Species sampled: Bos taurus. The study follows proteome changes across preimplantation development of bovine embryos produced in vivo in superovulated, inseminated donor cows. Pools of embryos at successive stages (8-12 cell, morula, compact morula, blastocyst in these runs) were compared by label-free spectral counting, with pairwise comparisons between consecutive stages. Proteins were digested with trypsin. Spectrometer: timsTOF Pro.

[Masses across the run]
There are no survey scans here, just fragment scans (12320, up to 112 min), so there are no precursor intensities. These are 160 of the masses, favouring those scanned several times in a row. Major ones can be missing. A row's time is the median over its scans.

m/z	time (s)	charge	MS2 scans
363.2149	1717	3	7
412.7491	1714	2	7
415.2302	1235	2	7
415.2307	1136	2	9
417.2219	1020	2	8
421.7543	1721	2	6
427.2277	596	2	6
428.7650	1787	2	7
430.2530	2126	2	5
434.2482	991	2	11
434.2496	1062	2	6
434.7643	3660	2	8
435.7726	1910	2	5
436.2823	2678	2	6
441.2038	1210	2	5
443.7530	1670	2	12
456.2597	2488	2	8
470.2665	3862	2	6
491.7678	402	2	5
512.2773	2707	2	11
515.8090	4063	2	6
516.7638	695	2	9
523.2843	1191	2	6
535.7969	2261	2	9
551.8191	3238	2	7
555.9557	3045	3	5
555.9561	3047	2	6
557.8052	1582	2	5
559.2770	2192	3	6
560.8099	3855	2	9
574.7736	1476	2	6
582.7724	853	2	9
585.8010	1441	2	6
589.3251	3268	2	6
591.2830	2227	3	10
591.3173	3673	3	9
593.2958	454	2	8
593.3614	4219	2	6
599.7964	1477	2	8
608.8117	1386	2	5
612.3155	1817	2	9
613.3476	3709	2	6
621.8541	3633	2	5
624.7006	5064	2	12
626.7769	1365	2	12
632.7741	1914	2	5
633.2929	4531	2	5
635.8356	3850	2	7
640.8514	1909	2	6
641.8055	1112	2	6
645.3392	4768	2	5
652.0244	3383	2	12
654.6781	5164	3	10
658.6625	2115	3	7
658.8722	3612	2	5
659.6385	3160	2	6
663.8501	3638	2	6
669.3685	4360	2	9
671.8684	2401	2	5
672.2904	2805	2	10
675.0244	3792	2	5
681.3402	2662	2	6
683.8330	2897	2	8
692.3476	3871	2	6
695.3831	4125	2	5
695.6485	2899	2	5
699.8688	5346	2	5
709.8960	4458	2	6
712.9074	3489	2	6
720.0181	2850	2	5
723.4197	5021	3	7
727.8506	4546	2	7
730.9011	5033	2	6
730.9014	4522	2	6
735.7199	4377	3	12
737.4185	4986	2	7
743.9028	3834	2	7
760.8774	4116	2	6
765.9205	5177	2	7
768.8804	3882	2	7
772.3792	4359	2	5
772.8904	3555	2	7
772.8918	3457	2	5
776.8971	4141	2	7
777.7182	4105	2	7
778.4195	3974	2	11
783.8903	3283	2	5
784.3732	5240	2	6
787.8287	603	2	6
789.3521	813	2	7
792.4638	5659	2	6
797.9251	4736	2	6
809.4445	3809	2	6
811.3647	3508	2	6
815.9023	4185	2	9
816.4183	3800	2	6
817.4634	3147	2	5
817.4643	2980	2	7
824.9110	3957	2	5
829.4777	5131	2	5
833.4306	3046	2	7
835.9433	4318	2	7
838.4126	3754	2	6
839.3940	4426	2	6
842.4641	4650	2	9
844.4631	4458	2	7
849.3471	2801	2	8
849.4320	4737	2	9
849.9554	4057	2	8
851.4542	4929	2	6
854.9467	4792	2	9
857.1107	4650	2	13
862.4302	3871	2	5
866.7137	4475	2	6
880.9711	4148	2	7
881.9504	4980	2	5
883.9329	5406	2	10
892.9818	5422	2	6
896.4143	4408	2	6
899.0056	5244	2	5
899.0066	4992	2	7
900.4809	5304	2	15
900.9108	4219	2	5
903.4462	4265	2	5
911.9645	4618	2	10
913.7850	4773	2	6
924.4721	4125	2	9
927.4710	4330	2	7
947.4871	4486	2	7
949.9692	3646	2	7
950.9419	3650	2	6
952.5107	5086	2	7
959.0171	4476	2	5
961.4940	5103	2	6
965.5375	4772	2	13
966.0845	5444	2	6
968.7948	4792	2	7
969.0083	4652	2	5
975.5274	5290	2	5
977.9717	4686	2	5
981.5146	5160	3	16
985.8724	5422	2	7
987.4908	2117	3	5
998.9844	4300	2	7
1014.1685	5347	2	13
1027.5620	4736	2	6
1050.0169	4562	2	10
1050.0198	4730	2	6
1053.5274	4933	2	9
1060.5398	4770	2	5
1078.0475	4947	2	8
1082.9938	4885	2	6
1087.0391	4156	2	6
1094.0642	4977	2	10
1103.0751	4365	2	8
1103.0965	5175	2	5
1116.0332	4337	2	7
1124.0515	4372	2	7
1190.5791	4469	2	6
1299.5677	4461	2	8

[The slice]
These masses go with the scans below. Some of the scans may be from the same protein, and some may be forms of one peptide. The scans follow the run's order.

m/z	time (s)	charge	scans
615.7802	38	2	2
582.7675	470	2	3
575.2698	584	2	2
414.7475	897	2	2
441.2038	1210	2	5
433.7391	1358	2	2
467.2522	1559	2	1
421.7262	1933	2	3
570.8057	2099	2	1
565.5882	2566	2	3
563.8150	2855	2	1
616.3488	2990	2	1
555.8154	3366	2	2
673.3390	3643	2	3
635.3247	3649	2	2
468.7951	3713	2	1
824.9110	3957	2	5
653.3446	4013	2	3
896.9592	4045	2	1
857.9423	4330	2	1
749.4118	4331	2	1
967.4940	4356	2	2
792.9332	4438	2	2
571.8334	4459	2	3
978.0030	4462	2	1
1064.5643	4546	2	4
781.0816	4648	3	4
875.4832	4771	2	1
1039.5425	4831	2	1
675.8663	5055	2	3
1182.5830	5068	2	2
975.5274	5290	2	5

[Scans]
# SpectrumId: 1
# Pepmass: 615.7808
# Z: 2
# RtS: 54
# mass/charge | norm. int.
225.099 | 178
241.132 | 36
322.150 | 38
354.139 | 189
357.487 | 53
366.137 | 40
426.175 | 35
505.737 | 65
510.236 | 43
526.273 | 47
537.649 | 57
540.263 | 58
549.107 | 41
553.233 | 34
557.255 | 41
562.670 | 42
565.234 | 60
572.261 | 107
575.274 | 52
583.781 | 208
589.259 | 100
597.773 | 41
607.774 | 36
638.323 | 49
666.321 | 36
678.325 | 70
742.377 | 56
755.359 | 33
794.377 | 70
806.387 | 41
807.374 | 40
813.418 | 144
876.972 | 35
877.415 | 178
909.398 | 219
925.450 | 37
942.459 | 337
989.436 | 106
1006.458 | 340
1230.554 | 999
Candidate peptides:
* SHEAQIQDM[+15.9949]R (0.99)
From: Myosin-10 (MYH10, Q27991)
Fragment annotation:
322.150  y2+
565.234  y4+
678.325  y5+
806.387  y6+
877.415  y7+
1006.458  y8+
572.261  y9++
225.099  b2+
354.139  b3+
553.233  b5+
666.321  b6+
794.377  b7+
909.398  b8+
742.377  y6-CH4SO+
813.418  y7-CH4SO+
942.459  y8-CH4SO+
989.436  y8-NH3+
540.263  y9-CH4SO++
638.323  a6+
583.781  prec-CH4SO++
1230.554  prec+

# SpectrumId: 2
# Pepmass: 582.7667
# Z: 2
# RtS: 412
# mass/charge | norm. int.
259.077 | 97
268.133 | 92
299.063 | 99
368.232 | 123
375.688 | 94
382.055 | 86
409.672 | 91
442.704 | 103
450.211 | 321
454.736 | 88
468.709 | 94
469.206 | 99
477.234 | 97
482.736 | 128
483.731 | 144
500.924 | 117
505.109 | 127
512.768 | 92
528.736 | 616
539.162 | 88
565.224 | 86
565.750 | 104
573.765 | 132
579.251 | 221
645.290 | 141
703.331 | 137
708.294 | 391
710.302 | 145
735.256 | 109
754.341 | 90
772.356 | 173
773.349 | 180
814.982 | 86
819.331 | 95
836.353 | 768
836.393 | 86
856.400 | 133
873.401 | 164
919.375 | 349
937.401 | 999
Candidate peptides:
* NLTQEEM[+15.9949]QR (0.99)
From: Eukaryotic translation initiation factor 3 subunit A (EIF3A, A0AAA9S6A7)
Fragment annotation:
450.211  y3+
579.251  y4+
708.294  y5+
836.353  y6+
937.401  y7+
469.206  y7++
772.356  y6-CH4SO+
819.331  y6-NH3+
409.672  y6-H2O++
873.401  y7-CH4SO+
573.765  prec-H2O++

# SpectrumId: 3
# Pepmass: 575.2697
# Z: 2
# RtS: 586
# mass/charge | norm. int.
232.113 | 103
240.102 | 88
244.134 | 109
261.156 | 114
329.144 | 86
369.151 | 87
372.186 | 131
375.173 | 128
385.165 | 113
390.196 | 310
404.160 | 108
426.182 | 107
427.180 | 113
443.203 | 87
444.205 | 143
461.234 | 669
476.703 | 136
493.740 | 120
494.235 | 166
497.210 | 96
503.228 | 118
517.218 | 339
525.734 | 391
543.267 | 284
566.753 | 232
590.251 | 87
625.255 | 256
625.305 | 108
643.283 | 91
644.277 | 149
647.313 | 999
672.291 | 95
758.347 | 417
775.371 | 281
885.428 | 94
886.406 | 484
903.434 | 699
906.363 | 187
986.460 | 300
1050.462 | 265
Candidate peptides:
* VM[+15.9949]QQWAENK (0.99)
From: NLR family pyrin domain containing 8 (NLRP8, E1BL33)
Fragment annotation:
261.156  y2+
390.196  y3+
461.234  y4+
647.313  y5+
775.371  y6+
903.434  y7+
1050.462  y8+
525.734  y8++
375.173  b3+
503.228  b4+
244.134  y2-NH3+
372.186  y3-H2O+
444.205  y4-NH3+
758.347  y6-NH3+
885.428  y7-H2O+
886.406  y7-NH3+
986.460  y8-CH4SO+
493.740  y8-CH4SO++
517.218  y8-NH3++
625.305  b5-CH4SO+
672.291  b5-NH3+
543.267  prec-CH4SO++
566.753  prec-NH3++
404.160  internal M[+15.9949]QQ
443.203  internal QQW

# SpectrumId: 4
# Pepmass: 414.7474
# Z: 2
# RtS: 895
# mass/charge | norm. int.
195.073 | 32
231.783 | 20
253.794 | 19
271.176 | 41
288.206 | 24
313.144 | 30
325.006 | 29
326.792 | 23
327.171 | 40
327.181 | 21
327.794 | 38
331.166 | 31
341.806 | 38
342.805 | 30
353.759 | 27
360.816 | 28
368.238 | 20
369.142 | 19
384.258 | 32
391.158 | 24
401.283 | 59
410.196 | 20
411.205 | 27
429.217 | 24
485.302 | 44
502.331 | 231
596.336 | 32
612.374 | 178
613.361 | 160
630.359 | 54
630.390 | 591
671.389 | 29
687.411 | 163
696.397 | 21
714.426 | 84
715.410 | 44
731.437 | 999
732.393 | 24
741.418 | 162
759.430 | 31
Candidate peptides:
* PTQTLLR (0.99)
From: Clusterin (CLU, P17697)
Fragment annotation:
288.206  y2+
401.283  y3+
502.331  y4+
630.390  y5+
731.437  y6+
327.171  b3+
271.176  y2-NH3+
384.258  y3-NH3+
485.302  y4-NH3+
612.374  y5-H2O+
613.361  y5-NH3+
714.426  y6-NH3+
410.196  b4-H2O+

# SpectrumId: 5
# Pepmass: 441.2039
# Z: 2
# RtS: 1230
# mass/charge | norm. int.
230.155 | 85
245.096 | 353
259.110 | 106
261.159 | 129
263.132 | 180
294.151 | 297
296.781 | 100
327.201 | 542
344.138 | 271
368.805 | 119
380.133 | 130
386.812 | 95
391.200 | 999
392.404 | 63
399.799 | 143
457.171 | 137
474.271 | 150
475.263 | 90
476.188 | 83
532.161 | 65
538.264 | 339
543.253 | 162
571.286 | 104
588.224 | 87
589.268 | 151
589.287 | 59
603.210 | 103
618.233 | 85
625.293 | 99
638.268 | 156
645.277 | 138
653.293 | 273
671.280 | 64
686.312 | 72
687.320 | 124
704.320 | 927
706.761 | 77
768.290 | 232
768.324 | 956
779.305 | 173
Candidate peptides:
* LDDFPM[+15.9949]K (0.99)
From: Protein-arginine deiminase (PADI6, A0AAA9TGP5)
Fragment annotation:
294.151  y2+
391.200  y3+
538.264  y4+
653.293  y5+
768.324  y6+
344.138  b3+
327.201  y3-CH4SO+
474.271  y4-CH4SO+
704.320  y6-CH4SO+

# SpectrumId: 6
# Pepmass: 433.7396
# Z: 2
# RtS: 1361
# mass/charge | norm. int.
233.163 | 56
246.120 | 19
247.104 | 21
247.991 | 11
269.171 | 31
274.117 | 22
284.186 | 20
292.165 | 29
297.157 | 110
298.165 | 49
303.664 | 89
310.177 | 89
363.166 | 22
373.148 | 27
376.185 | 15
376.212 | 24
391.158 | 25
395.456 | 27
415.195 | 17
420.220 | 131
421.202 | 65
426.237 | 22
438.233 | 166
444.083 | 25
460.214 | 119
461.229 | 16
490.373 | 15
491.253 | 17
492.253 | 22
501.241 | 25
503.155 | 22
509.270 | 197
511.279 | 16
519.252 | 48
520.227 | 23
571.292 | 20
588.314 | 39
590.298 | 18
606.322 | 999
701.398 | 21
Candidate peptides:
* FIPAQYK (0.99)
From: Protein-arginine deiminase (PADI6, A0AAA9TGP5)
Fragment annotation:
310.177  y2+
438.233  y3+
509.270  y4+
606.322  y5+
303.664  y5++
292.165  y2-H2O+
420.220  y3-H2O+
421.202  y3-NH3+
233.163  a2+
297.157  internal PAQ
363.166  internal AQY
460.214  internal PAQY

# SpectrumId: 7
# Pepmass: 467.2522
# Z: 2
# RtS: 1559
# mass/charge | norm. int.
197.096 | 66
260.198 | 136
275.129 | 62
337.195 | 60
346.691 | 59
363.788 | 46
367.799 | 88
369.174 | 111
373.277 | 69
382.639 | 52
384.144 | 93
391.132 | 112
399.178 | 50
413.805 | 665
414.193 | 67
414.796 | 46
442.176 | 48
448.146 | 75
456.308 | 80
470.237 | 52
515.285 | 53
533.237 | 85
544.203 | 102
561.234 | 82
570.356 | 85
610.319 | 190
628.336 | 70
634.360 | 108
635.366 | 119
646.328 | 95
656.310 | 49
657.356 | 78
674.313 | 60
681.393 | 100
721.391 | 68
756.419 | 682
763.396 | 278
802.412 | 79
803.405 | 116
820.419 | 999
Candidate peptides:
* LGENM[+15.9949]ILK (0.90)
From: Elongation factor Ts, mitochondrial (TSFM, P43896)
Fragment annotation:
260.198  y2+
373.277  y3+
634.360  y5+
763.396  y6+
820.419  y7+
414.193  b4+
561.234  b5+
674.313  b6+
570.356  y5-CH4SO+
756.419  y7-CH4SO+
802.412  y7-H2O+
803.405  y7-NH3+
544.203  b5-NH3+
610.319  b6-CH4SO+
656.310  b6-H2O+
533.237  a5+
448.146  internal GENM[+15.9949]

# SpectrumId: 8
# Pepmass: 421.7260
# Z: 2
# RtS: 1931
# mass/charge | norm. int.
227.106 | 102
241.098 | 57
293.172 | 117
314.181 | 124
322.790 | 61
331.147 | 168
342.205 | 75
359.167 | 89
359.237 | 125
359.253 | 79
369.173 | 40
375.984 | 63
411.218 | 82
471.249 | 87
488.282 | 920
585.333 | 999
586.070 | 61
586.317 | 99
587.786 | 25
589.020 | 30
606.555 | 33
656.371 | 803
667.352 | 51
Candidate peptides:
* WAPELAR (0.99)
From: Lactadherin (MFGE8, Q95114)
Fragment annotation:
359.237  y3+
488.282  y4+
585.333  y5+
293.172  y5++
656.371  y6+
471.249  y4-NH3+

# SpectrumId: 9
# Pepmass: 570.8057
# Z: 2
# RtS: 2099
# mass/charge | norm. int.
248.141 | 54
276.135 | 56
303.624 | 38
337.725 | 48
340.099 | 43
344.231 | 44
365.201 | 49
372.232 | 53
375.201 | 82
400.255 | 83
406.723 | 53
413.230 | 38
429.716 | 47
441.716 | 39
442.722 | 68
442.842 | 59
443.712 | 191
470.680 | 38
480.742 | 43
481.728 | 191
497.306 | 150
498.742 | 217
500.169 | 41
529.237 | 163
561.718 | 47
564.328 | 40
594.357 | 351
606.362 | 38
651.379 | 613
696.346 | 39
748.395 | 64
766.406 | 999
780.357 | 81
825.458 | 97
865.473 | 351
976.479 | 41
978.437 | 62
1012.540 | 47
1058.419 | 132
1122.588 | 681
Candidate peptides:
* QFVDGPPGPVK (0.99)
From: Rac GTPase-activating protein 1 (RACGAP1, E1BJP2)
Fragment annotation:
400.255  y4+
497.306  y5+
594.357  y6+
651.379  y7+
766.406  y8+
865.473  y9+
1012.540  y10+
276.135  b2+
375.201  b3+
748.395  y8-H2O+
529.237  b5-H2O+
780.357  b8-H2O+
976.479  b10-H2O+
248.141  a2+

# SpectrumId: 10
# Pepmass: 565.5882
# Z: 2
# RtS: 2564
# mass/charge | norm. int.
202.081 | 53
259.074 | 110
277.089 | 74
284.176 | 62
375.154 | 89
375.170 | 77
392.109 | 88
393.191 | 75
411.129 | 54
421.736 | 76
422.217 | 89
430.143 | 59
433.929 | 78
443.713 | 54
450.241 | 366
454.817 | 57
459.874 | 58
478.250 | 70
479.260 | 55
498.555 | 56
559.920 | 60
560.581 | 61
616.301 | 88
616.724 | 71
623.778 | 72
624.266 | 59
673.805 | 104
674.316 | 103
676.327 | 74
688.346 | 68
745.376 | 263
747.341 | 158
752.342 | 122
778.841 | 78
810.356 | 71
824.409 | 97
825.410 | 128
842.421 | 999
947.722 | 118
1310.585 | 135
Candidate peptides: no reliable match

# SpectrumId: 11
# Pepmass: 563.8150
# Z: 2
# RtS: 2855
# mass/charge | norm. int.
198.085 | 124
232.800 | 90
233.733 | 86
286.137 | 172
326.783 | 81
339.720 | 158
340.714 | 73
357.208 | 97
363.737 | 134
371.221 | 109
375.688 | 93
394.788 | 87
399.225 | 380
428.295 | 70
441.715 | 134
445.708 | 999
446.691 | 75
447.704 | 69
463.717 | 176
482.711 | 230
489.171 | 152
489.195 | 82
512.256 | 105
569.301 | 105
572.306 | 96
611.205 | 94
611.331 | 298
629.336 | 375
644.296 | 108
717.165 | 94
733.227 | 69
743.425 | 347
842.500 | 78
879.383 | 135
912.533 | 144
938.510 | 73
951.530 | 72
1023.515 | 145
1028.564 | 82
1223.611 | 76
Candidate peptides:
* VDAVIPPYPR (0.90)
From: Vitronectin (VTN, Q3ZBS7)
Fragment annotation:
629.336  y5+
912.533  y8+
286.137  b3+

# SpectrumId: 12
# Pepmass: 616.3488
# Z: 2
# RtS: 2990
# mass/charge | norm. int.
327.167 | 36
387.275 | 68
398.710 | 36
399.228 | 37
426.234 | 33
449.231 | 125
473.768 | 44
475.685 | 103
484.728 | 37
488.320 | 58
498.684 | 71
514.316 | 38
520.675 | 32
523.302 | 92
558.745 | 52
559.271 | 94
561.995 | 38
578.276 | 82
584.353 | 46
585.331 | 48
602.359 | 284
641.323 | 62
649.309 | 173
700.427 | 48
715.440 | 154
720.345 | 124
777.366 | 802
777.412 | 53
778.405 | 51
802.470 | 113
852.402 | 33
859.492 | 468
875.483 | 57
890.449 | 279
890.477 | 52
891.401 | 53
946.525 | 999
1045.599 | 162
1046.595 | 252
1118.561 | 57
Candidate peptides:
* SVVSGSINTVLR (0.99)
From: Perilipin-2 (PLIN2, Q9TUM6)
Fragment annotation:
387.275  y3+
488.320  y4+
602.359  y5+
715.440  y6+
802.470  y7+
859.492  y8+
946.525  y9+
473.768  y9++
1045.599  y10+
523.302  y10++
584.353  y5-H2O+
585.331  y5-NH3+
Probably co-isolated: LDILGAAETGSGK, charge 2, m/z 616.33; its peaks: y5+ 449.231, y6+ 578.276, y7+ 649.309, y8+ 720.345, y9+ 777.366, y10+ 890.449, y12+ 1118.561

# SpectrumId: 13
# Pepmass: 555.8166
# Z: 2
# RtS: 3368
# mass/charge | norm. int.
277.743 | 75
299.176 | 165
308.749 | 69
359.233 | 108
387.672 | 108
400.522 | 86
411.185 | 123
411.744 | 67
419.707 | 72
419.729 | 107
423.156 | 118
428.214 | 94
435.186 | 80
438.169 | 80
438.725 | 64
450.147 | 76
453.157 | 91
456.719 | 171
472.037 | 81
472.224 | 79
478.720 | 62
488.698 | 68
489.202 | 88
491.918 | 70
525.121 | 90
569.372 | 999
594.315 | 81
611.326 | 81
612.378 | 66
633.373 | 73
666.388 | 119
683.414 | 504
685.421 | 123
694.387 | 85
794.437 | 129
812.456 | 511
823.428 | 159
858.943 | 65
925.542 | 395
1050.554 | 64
Candidate peptides:
* ANLENPLRLA (0.90)
From: Pyruvate dehydrogenase protein X component (PDHX, P22439)
Fragment annotation:
359.233  y3+
569.372  y5+
683.414  y6+
812.456  y7+
925.542  y8+
428.214  b4+
666.388  y6-NH3+
794.437  y7-H2O+
411.185  b4-NH3+

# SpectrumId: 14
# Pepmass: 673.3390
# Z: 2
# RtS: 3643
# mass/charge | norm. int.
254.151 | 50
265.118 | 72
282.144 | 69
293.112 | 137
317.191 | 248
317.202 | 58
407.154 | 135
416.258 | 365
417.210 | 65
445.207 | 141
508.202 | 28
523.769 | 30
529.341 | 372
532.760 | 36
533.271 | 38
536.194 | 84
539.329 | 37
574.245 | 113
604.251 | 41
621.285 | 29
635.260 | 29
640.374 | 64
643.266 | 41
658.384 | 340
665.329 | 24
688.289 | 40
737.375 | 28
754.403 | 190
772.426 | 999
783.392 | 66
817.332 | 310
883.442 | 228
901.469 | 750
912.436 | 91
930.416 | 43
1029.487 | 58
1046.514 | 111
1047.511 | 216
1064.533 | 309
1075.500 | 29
Candidate peptides:
* [-17.0265]-QAVYENELVAAR (0.99)
From: Zona pellucida sperm-binding protein 4 (ZP4, Q9BH11)
Fragment annotation:
317.191  y3+
416.258  y4+
529.341  y5+
658.384  y6+
772.426  y7+
901.469  y8+
1064.533  y9+
282.144  b3+
445.207  b4+
574.245  b5+
688.289  b6+
817.332  b7+
930.416  b8+
1029.487  b9+
640.374  y6-H2O+
1046.514  y9-H2O+
1047.511  y9-NH3+
523.769  y9-H2O++
265.118  b3-NH3+
254.151  a3+
417.210  a4+
293.112  internal YE
407.154  internal YEN
536.194  internal YENE

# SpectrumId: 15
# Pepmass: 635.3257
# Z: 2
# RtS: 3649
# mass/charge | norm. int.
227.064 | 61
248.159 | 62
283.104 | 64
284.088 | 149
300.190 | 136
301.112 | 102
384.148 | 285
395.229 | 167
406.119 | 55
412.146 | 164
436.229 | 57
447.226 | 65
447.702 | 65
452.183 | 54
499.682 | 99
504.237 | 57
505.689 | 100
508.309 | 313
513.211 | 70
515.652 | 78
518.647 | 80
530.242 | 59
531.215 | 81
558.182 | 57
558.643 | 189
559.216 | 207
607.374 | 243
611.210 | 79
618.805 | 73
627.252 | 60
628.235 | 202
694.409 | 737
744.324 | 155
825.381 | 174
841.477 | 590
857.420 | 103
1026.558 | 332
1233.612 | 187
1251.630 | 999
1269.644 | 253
Candidate peptides:
* QDGQFSVLFTK (0.99)
From: Alpha-2-HS-glycoprotein (AHSG, P12763)
Fragment annotation:
248.159  y2+
395.229  y3+
508.309  y4+
607.374  y5+
694.409  y6+
841.477  y7+
1026.558  y9+
301.112  b3+
227.064  b2-NH3+
283.104  b3-H2O+
284.088  b3-NH3+
412.146  b4-NH3+
559.216  b5-NH3+
744.324  b7-H2O+
1269.644  prec+
300.190  internal SVL

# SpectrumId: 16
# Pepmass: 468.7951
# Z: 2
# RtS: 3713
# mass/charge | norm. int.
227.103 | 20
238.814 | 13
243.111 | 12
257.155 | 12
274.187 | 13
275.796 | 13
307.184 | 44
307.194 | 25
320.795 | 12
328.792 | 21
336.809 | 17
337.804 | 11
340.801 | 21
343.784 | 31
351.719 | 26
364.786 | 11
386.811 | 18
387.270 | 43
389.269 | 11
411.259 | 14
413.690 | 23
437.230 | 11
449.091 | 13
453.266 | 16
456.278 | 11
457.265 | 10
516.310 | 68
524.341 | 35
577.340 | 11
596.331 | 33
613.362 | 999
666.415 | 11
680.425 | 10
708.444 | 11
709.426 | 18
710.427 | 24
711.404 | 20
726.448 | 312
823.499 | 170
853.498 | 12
Candidate peptides:
* LPLPELVR (0.99)
From: Ubiquitin carboxyl-terminal hydrolase (USP5, F1N3P2)
Fragment annotation:
274.187  y2+
387.270  y3+
516.310  y4+
613.362  y5+
307.184  y5++
726.448  y6+
823.499  y7+
596.331  y5-NH3+
708.444  y6-H2O+
709.426  y6-NH3+
227.103  internal PE
453.266  internal LPEL

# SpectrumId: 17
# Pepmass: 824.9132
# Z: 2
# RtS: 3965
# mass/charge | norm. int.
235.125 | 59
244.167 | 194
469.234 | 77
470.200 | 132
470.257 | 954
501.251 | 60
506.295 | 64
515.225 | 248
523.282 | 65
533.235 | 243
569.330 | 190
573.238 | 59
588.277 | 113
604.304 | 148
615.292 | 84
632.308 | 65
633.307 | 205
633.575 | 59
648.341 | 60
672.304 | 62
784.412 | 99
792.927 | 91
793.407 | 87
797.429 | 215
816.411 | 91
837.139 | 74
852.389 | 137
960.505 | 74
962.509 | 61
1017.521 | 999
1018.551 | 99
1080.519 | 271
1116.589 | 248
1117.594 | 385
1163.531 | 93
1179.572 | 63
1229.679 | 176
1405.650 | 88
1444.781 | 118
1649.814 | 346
Candidate peptides:
* GM[+15.9949]NTLVGYDLVPEPK (0.99)
From: Cytochrome c oxidase subunit 5A, mitochondrial (COX5A, P00426)
Fragment annotation:
244.167  y2+
470.257  y4+
569.330  y5+
797.429  y7+
960.505  y8+
1017.521  y9+
1116.589  y10+
1229.679  y11+
1444.781  y13+
533.235  b5+
632.308  b6+
852.389  b8+
1080.519  b10+
1179.572  b11+
1405.650  b13+
515.225  b5-H2O+
615.292  b6-NH3+
672.304  b7-NH3+
816.411  prec-NH3++

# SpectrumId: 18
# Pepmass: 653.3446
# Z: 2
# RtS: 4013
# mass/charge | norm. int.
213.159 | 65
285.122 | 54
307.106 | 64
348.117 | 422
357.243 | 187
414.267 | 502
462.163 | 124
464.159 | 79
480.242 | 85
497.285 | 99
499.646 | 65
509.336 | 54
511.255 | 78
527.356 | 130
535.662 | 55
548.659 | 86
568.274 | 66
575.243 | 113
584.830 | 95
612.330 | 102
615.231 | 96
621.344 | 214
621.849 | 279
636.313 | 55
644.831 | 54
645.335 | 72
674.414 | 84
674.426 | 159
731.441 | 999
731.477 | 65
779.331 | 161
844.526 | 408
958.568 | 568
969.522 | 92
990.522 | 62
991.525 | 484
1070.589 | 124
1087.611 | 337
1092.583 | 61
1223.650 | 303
Candidate peptides:
* M[+15.9949]AENLGFLGPLK (0.99)
From: Succinate--CoA ligase [GDP-forming] subunit beta, mitochondrial (SUCLG2, Q3MHX5)
Fragment annotation:
357.243  y3+
414.267  y4+
527.356  y5+
674.426  y6+
731.441  y7+
844.526  y8+
958.568  y9+
1087.611  y10+
348.117  b3+
462.163  b4+
575.243  b5+
779.331  b7+
1070.589  y10-NH3+
568.274  b6-CH4SO+
621.344  prec-CH4SO++
644.831  prec-NH3++
621.849  prec-CH4SO++ iso1
645.335  prec-NH3++ iso1

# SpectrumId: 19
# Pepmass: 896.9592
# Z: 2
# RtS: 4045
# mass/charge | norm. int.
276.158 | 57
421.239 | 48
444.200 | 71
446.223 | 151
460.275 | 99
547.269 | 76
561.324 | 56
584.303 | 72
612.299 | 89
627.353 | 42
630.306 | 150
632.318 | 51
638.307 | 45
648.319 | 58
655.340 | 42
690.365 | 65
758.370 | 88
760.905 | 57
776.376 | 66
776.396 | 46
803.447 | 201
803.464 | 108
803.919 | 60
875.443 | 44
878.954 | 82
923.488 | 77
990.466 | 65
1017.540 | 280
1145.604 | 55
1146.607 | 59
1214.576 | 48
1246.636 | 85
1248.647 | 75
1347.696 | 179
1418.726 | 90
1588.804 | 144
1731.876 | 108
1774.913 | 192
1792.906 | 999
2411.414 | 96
Candidate peptides:
* VSSTATTQDVLETLAEK (0.98)
From: Afadin (AFDN, A0A3Q1M9W3)
Fragment annotation:
276.158  y2+
460.275  y4+
561.324  y5+
690.365  y6+
803.447  y7+
1017.540  y9+
1145.604  y10+
1246.636  y11+
1347.696  y12+
1418.726  y13+
803.919  y15++
446.223  b5+
547.269  b6+
648.319  b7+
776.376  b8+
990.466  b10+
1588.804  y15-H2O+
630.306  b7-H2O+
758.370  b8-H2O+
1214.576  b12-H2O+
1792.906  prec+
1146.607  y10+ iso1

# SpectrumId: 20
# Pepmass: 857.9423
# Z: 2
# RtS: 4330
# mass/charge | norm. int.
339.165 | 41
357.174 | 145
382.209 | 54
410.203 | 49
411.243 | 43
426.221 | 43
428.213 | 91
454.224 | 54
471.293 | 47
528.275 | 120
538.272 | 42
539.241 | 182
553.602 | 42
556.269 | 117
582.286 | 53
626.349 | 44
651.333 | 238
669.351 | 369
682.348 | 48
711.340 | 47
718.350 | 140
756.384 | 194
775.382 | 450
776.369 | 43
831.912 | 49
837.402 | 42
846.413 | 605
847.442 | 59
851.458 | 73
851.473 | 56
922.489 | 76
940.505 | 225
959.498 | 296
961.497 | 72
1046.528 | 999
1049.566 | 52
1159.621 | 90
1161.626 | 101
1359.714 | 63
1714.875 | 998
Candidate peptides:
* GLGEAQLSLAGDVDELK (0.99)
From: Cytoskeleton associated protein 4 (CKAP4, F1ME65)
Fragment annotation:
718.350  y6+
775.382  y7+
846.413  y8+
959.498  y9+
1046.528  y10+
1159.621  y11+
357.174  b4+
428.213  b5+
556.269  b6+
669.351  b7+
756.384  b8+
940.505  b10+
339.165  b4-H2O+
410.203  b5-H2O+
539.241  b6-NH3+
851.458  b9-H2O+
922.489  b10-H2O+
528.275  a6+
1714.875  prec+

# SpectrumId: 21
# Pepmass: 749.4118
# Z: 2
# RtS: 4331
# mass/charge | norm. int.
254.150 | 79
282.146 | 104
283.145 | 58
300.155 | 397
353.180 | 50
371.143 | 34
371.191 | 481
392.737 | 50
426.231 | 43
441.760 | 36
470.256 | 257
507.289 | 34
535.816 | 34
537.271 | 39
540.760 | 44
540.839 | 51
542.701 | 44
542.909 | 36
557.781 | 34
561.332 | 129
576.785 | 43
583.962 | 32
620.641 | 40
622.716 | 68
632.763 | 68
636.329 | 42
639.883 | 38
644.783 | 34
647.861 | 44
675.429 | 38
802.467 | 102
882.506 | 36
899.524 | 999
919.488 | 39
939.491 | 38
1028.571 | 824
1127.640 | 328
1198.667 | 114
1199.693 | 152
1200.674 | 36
Candidate peptides:
* [+42.0106]-ASVAVEPQLSVVTR (0.90)
From: Perilipin-2 (PLIN2, Q9TUM6)
Fragment annotation:
561.332  y5+
802.467  y7+
899.524  y8+
1028.571  y9+
1127.640  y10+
1198.667  y11+
300.155  b3+
371.191  b4+
470.256  b5+
392.737  y7-H2O++
882.506  y8-NH3+
441.760  y8-NH3++
282.146  b3-H2O+
353.180  b4-H2O+
919.488  b9-H2O+
426.231  internal PQLS

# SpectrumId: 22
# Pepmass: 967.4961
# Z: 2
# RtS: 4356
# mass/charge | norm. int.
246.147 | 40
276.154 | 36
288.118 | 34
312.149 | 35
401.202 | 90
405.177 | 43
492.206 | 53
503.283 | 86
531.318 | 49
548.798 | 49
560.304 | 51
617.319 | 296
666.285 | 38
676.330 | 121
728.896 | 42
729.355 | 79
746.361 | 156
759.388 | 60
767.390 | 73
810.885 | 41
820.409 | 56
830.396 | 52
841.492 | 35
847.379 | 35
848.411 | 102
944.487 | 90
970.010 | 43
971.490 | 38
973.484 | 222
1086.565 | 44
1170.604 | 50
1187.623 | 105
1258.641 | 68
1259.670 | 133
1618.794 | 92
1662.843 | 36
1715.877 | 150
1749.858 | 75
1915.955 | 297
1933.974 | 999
Candidate peptides:
* ALSEFQATLNLEGGNLEK (0.99)
From: TRPM8 channel-associated factor 2 (TCAF2, A6QLU7)
Fragment annotation:
276.154  y2+
503.283  y4+
560.304  y5+
617.319  y6+
746.361  y7+
973.484  y9+
1086.565  y10+
1187.623  y11+
1258.641  y12+
767.390  y14++
1662.843  y15+
1749.858  y16+
401.202  b4+
676.330  b6+
848.411  b8+
729.355  b7-H2O+
830.396  b8-H2O+
944.487  b9-NH3+
1170.604  b11-H2O+
1933.974  prec+
405.177  internal EFQ
492.206  internal SEFQ

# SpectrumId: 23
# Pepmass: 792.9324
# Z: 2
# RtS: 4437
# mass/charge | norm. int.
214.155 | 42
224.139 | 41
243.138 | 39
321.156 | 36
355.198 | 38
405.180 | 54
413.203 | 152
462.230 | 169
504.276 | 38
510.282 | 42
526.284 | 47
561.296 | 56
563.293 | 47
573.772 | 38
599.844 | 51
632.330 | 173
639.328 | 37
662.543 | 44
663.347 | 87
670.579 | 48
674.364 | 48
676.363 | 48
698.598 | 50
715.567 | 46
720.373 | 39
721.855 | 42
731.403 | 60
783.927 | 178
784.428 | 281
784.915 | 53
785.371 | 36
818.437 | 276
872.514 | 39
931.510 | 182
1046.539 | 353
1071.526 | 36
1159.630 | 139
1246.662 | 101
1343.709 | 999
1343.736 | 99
Candidate peptides:
* QLPSIDISVAVATDR (0.99)
From: Pyruvate dehydrogenase protein X component (PDHX, P22439)
Fragment annotation:
462.230  y4+
561.296  y5+
632.330  y6+
731.403  y7+
818.437  y8+
931.510  y9+
1046.539  y10+
1159.630  y11+
1246.662  y12+
1343.709  y13+
663.347  y13-H2O++
224.139  b2-H2O+
214.155  a2+
783.927  prec-H2O++
784.428  prec-NH3++
413.203  internal PSID
526.284  internal PSIDI

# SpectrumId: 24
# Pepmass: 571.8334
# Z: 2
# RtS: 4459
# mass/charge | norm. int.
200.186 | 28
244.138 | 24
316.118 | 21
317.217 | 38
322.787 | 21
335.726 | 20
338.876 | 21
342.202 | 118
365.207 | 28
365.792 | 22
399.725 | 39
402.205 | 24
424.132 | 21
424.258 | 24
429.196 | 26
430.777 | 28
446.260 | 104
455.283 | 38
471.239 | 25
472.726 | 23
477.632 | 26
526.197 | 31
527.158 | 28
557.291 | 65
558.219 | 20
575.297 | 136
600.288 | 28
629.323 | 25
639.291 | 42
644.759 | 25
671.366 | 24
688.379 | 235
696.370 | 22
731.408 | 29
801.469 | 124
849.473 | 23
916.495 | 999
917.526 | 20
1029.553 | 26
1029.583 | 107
Candidate peptides:
* LIDLLEEGLK (0.99)
From: Arginine--tRNA ligase, cytoplasmic (RARS1, A7YW98)
Fragment annotation:
317.217  y3+
446.260  y4+
575.297  y5+
688.379  y6+
801.469  y7+
916.495  y8+
1029.583  y9+
342.202  b3+
455.283  b4+
557.291  y5-H2O+
671.366  y6-NH3+
429.196  internal LEEG

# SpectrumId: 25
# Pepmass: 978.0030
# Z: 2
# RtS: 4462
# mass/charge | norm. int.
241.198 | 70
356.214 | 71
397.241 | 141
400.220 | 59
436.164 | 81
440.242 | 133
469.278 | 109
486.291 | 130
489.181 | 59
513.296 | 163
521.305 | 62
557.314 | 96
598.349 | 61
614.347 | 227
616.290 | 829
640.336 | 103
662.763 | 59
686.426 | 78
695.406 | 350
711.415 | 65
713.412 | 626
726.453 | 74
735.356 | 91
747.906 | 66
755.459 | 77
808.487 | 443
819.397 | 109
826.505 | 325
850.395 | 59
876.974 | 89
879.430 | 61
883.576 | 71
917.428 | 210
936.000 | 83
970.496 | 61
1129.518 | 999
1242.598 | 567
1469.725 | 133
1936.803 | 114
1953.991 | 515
Candidate peptides:
* TVLTAAGVLPDGPFPQDEK (0.90)
From: Coiled-coil domain containing 134 (CCDC134, E1BFW1)
Fragment annotation:
616.290  y5+
917.428  y8+
1129.518  y10+
1242.598  y11+
1469.725  y14+
735.356  y14++
486.291  b5+
614.347  b7+
713.412  b8+
826.505  b9+
397.241  b4-H2O+
695.406  b8-H2O+
808.487  b9-H2O+

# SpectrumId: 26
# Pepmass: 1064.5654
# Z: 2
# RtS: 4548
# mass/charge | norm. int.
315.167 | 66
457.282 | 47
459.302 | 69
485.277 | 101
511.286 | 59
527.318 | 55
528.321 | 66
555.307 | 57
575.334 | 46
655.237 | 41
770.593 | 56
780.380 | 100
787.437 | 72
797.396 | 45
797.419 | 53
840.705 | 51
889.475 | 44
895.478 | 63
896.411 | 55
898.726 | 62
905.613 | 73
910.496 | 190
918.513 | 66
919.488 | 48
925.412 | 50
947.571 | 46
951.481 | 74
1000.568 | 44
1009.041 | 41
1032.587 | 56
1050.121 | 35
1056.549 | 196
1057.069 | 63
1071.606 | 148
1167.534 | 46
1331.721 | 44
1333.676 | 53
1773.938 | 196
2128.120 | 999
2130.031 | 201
Candidate peptides:
* ILQEAQNLM[+15.9949]ALTNVDTPLK (0.90)
From: Cell division cycle 5-like protein (CDC5L, Q2KJC1)
Fragment annotation:
1000.568  y9+
1071.606  y10+
1331.721  y12+
1773.938  y16+
951.481  y17++
555.307  b5+
797.419  b7+
910.496  b8+
919.488  y17-CH4SO++
780.380  b7-NH3+
527.318  a5+
2128.120  prec+
315.167  internal TNV

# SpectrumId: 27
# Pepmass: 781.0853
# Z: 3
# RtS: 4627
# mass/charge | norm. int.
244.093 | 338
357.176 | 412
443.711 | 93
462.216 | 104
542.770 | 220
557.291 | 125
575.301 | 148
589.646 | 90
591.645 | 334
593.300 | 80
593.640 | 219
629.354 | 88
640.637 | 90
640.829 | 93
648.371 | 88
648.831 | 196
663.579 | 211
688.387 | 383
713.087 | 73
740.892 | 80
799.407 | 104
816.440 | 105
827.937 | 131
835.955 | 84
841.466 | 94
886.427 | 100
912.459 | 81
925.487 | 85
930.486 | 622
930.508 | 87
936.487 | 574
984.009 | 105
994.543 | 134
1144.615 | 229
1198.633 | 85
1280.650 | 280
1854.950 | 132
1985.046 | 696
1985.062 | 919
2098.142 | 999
Candidate peptides:
* DQLLSNGREAITINQLLADEK (0.99)
From: Protein-arginine deiminase (PADI6, A0AAA9TGP5)
Fragment annotation:
462.216  y4+
575.301  y5+
688.387  y6+
816.440  y7+
930.486  y8+
1144.615  y10+
629.354  y11++
835.955  y15++
936.487  y17++
1985.062  y18+
2098.142  y19+
244.093  b2+
357.176  b3+
557.291  b5+
542.770  b10++
799.407  y7-NH3+
1854.950  y17-NH3+
1280.650  b12-H2O+
640.829  b12-H2O++

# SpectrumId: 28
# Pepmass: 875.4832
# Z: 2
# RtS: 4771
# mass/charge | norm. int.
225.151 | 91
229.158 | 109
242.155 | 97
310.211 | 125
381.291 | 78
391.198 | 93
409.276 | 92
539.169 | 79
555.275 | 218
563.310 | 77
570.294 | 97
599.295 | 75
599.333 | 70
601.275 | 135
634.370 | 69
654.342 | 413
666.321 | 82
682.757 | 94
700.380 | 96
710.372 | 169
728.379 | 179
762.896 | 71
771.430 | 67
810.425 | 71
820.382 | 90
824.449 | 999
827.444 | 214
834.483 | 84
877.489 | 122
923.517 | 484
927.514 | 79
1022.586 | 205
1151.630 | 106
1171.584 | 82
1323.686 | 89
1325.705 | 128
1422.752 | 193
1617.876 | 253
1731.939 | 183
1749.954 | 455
Candidate peptides:
* ILTVGDEVVGIVGYTSK (0.99)
From: 5'-nucleotidase (NT5E, Q05927)
Fragment annotation:
555.275  y5+
654.342  y6+
824.449  y8+
923.517  y9+
1022.586  y10+
1151.630  y11+
1323.686  y13+
1422.752  y14+
599.333  b6+
728.379  b7+
827.444  b8+
810.425  y16-NH3++
310.211  b3-H2O+
409.276  b4-H2O+
710.372  b7-H2O+
1749.954  prec+

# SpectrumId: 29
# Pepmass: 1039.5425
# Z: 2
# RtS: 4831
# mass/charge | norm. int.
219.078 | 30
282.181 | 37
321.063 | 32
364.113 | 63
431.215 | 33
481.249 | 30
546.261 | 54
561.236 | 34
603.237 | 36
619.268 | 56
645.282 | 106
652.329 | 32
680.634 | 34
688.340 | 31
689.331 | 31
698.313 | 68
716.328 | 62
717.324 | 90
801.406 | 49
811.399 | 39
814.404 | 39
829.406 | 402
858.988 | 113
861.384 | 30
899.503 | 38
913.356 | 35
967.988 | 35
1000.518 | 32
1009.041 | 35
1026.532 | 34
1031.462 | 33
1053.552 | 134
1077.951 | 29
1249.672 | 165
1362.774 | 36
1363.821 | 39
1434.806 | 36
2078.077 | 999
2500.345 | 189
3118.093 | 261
Candidate peptides:
* SEM[+15.9949]PLAALPVPGEEGNPLLK (0.90)
From: Neutral amino acid transporter B(0) (SLC1A5, Q95JC7)
Fragment annotation:
1053.552  y10+
1249.672  y12+
1362.774  y13+
364.113  b3+
645.282  b6+
716.328  b7+
829.406  b8+
652.329  b7-CH4SO+
698.313  b7-H2O+
811.399  b8-H2O+
2078.077  prec+
282.181  internal PLA

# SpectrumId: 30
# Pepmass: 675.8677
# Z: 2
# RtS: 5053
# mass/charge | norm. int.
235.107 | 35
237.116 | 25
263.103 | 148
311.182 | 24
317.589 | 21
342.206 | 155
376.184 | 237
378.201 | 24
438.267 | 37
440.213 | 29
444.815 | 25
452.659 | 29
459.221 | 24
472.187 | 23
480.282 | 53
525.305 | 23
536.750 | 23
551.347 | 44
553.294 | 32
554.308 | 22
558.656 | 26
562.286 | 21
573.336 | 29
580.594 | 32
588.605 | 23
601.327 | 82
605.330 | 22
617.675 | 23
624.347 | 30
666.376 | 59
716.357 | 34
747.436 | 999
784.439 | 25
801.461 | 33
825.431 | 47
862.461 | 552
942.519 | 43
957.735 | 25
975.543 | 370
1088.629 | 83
Candidate peptides:
* DFLIDPGIGLYK (0.90)
From: E3 ubiquitin-protein ligase UHRF (UHRF2, F1MFX7)
Fragment annotation:
480.282  y4+
747.436  y7+
862.461  y8+
975.543  y9+
1088.629  y10+
263.103  b2+
376.184  b3+
235.107  a2+
438.267  internal PGIGL
601.327  internal PGIGLY

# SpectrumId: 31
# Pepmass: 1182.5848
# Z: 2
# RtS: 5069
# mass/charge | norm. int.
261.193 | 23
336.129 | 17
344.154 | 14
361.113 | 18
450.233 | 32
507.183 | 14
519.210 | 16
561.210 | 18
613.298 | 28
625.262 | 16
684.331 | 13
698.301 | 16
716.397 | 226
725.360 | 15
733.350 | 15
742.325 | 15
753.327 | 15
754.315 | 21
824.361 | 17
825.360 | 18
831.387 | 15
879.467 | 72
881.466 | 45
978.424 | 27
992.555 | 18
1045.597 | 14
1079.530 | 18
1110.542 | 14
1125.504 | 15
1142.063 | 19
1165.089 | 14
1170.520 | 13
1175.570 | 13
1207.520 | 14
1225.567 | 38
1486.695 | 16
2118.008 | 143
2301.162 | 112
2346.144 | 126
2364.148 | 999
Candidate peptides:
* FVSGSM[+15.9949]AGATAQTFIYPMEVLK (0.90)
From: Mitochondrial adenyl nucleotide antiporter SLC25A24 (SLC25A24, A5PJZ1)
Fragment annotation:
716.397  y6+
879.467  y7+
992.555  y8+
2118.008  y20+
625.262  b6+
753.327  b8+
824.361  b9+
1225.567  b13+
978.424  b11-H2O+
1207.520  b13-H2O+
825.360  b9+ iso1

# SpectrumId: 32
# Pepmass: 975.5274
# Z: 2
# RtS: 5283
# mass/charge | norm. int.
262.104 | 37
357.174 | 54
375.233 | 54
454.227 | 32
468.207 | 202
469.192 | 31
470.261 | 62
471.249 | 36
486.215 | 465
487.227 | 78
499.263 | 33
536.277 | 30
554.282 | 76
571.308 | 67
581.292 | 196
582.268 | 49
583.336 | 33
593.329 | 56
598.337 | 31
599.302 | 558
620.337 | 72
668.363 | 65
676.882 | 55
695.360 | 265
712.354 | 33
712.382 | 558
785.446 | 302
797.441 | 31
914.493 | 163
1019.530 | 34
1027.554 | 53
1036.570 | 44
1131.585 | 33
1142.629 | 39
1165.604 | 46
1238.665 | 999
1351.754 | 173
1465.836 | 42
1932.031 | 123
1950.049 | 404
Candidate peptides:
* ELNEILPNLEPEALSLR (0.99)
From: NLR family pyrin domain containing 8 (NLRP8, E1BL33)
Fragment annotation:
375.233  y3+
785.446  y7+
914.493  y8+
571.308  y10++
1238.665  y11+
1351.754  y12+
797.441  y14++
357.174  b3+
486.215  b4+
599.302  b5+
712.382  b6+
1036.570  b9+
1165.604  b10+
468.207  b4-H2O+
469.192  b4-NH3+
581.292  b5-H2O+
582.268  b5-NH3+
695.360  b6-NH3+
1019.530  b9-NH3+
1950.049  prec+
454.227  internal PNLE
470.261  internal LNEI

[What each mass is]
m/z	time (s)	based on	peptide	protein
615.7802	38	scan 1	SHEAQIQDM[+15.9949]R	MYH10
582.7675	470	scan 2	NLTQEEM[+15.9949]QR	EIF3A
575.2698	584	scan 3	VM[+15.9949]QQWAENK	NLRP8
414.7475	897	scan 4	PTQTLLR	CLU
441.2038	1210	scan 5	LDDFPM[+15.9949]K	PADI6
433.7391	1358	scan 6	FIPAQYK	PADI6
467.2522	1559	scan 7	LGENM[+15.9949]ILK	TSFM
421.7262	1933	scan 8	WAPELAR	MFGE8
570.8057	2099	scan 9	QFVDGPPGPVK	RACGAP1
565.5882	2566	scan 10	unknown	-
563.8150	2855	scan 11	VDAVIPPYPR	VTN
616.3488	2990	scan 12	SVVSGSINTVLR	PLIN2
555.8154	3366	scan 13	ANLENPLRLA	PDHX
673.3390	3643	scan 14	[-17.0265]-QAVYENELVAAR	ZP4
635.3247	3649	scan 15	QDGQFSVLFTK	AHSG
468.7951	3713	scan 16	LPLPELVR	USP5
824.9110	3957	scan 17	GM[+15.9949]NTLVGYDLVPEPK	COX5A
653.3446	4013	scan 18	M[+15.9949]AENLGFLGPLK	SUCLG2
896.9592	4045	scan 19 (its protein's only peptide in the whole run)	VSSTATTQDVLETLAEK	AFDN (rests on one peptide)
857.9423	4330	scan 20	GLGEAQLSLAGDVDELK	CKAP4
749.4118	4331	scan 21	[+42.0106]-ASVAVEPQLSVVTR	PLIN2
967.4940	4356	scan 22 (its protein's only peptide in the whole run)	ALSEFQATLNLEGGNLEK	TCAF2 (rests on one peptide)
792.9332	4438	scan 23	QLPSIDISVAVATDR	PDHX
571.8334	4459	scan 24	LIDLLEEGLK	RARS1
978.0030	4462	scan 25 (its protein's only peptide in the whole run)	TVLTAAGVLPDGPFPQDEK	CCDC134 (rests on one peptide)
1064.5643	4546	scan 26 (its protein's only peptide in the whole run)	ILQEAQNLM[+15.9949]ALTNVDTPLK	CDC5L (rests on one peptide)
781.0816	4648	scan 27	DQLLSNGREAITINQLLADEK	PADI6
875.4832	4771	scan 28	ILTVGDEVVGIVGYTSK	NT5E
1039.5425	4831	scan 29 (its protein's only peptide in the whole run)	SEM[+15.9949]PLAALPVPGEEGNPLLK	SLC1A5 (rests on one peptide)
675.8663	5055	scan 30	DFLIDPGIGLYK	UHRF2
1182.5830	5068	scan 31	FVSGSM[+15.9949]AGATAQTFIYPMEVLK	SLC25A24
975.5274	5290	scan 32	ELNEILPNLEPEALSLR	NLRP8

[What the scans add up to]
- Scans 3 and 32: 2 peptides of NLR family pyrin domain containing 8 (NLRP8, E1BL33). These scans cover residues 122-138 and 225-233 of its 1061 residues.
- Scans 5, 6 and 27: 3 peptides of Protein-arginine deiminase (PADI6, A0AAA9TGP5). These scans cover residues 379-385, 481-487 and 528-548 of its 688 residues.
- Scans 12 and 21: 2 peptides of Perilipin-2 (PLIN2, Q9TUM6). These scans cover residues 2-15 and 154-165 of its 450 residues.
- Scans 13 and 23: 2 peptides of Pyruvate dehydrogenase protein X component (PDHX, P22439). These scans cover residues 357-371 and 492-501 of its 501 residues.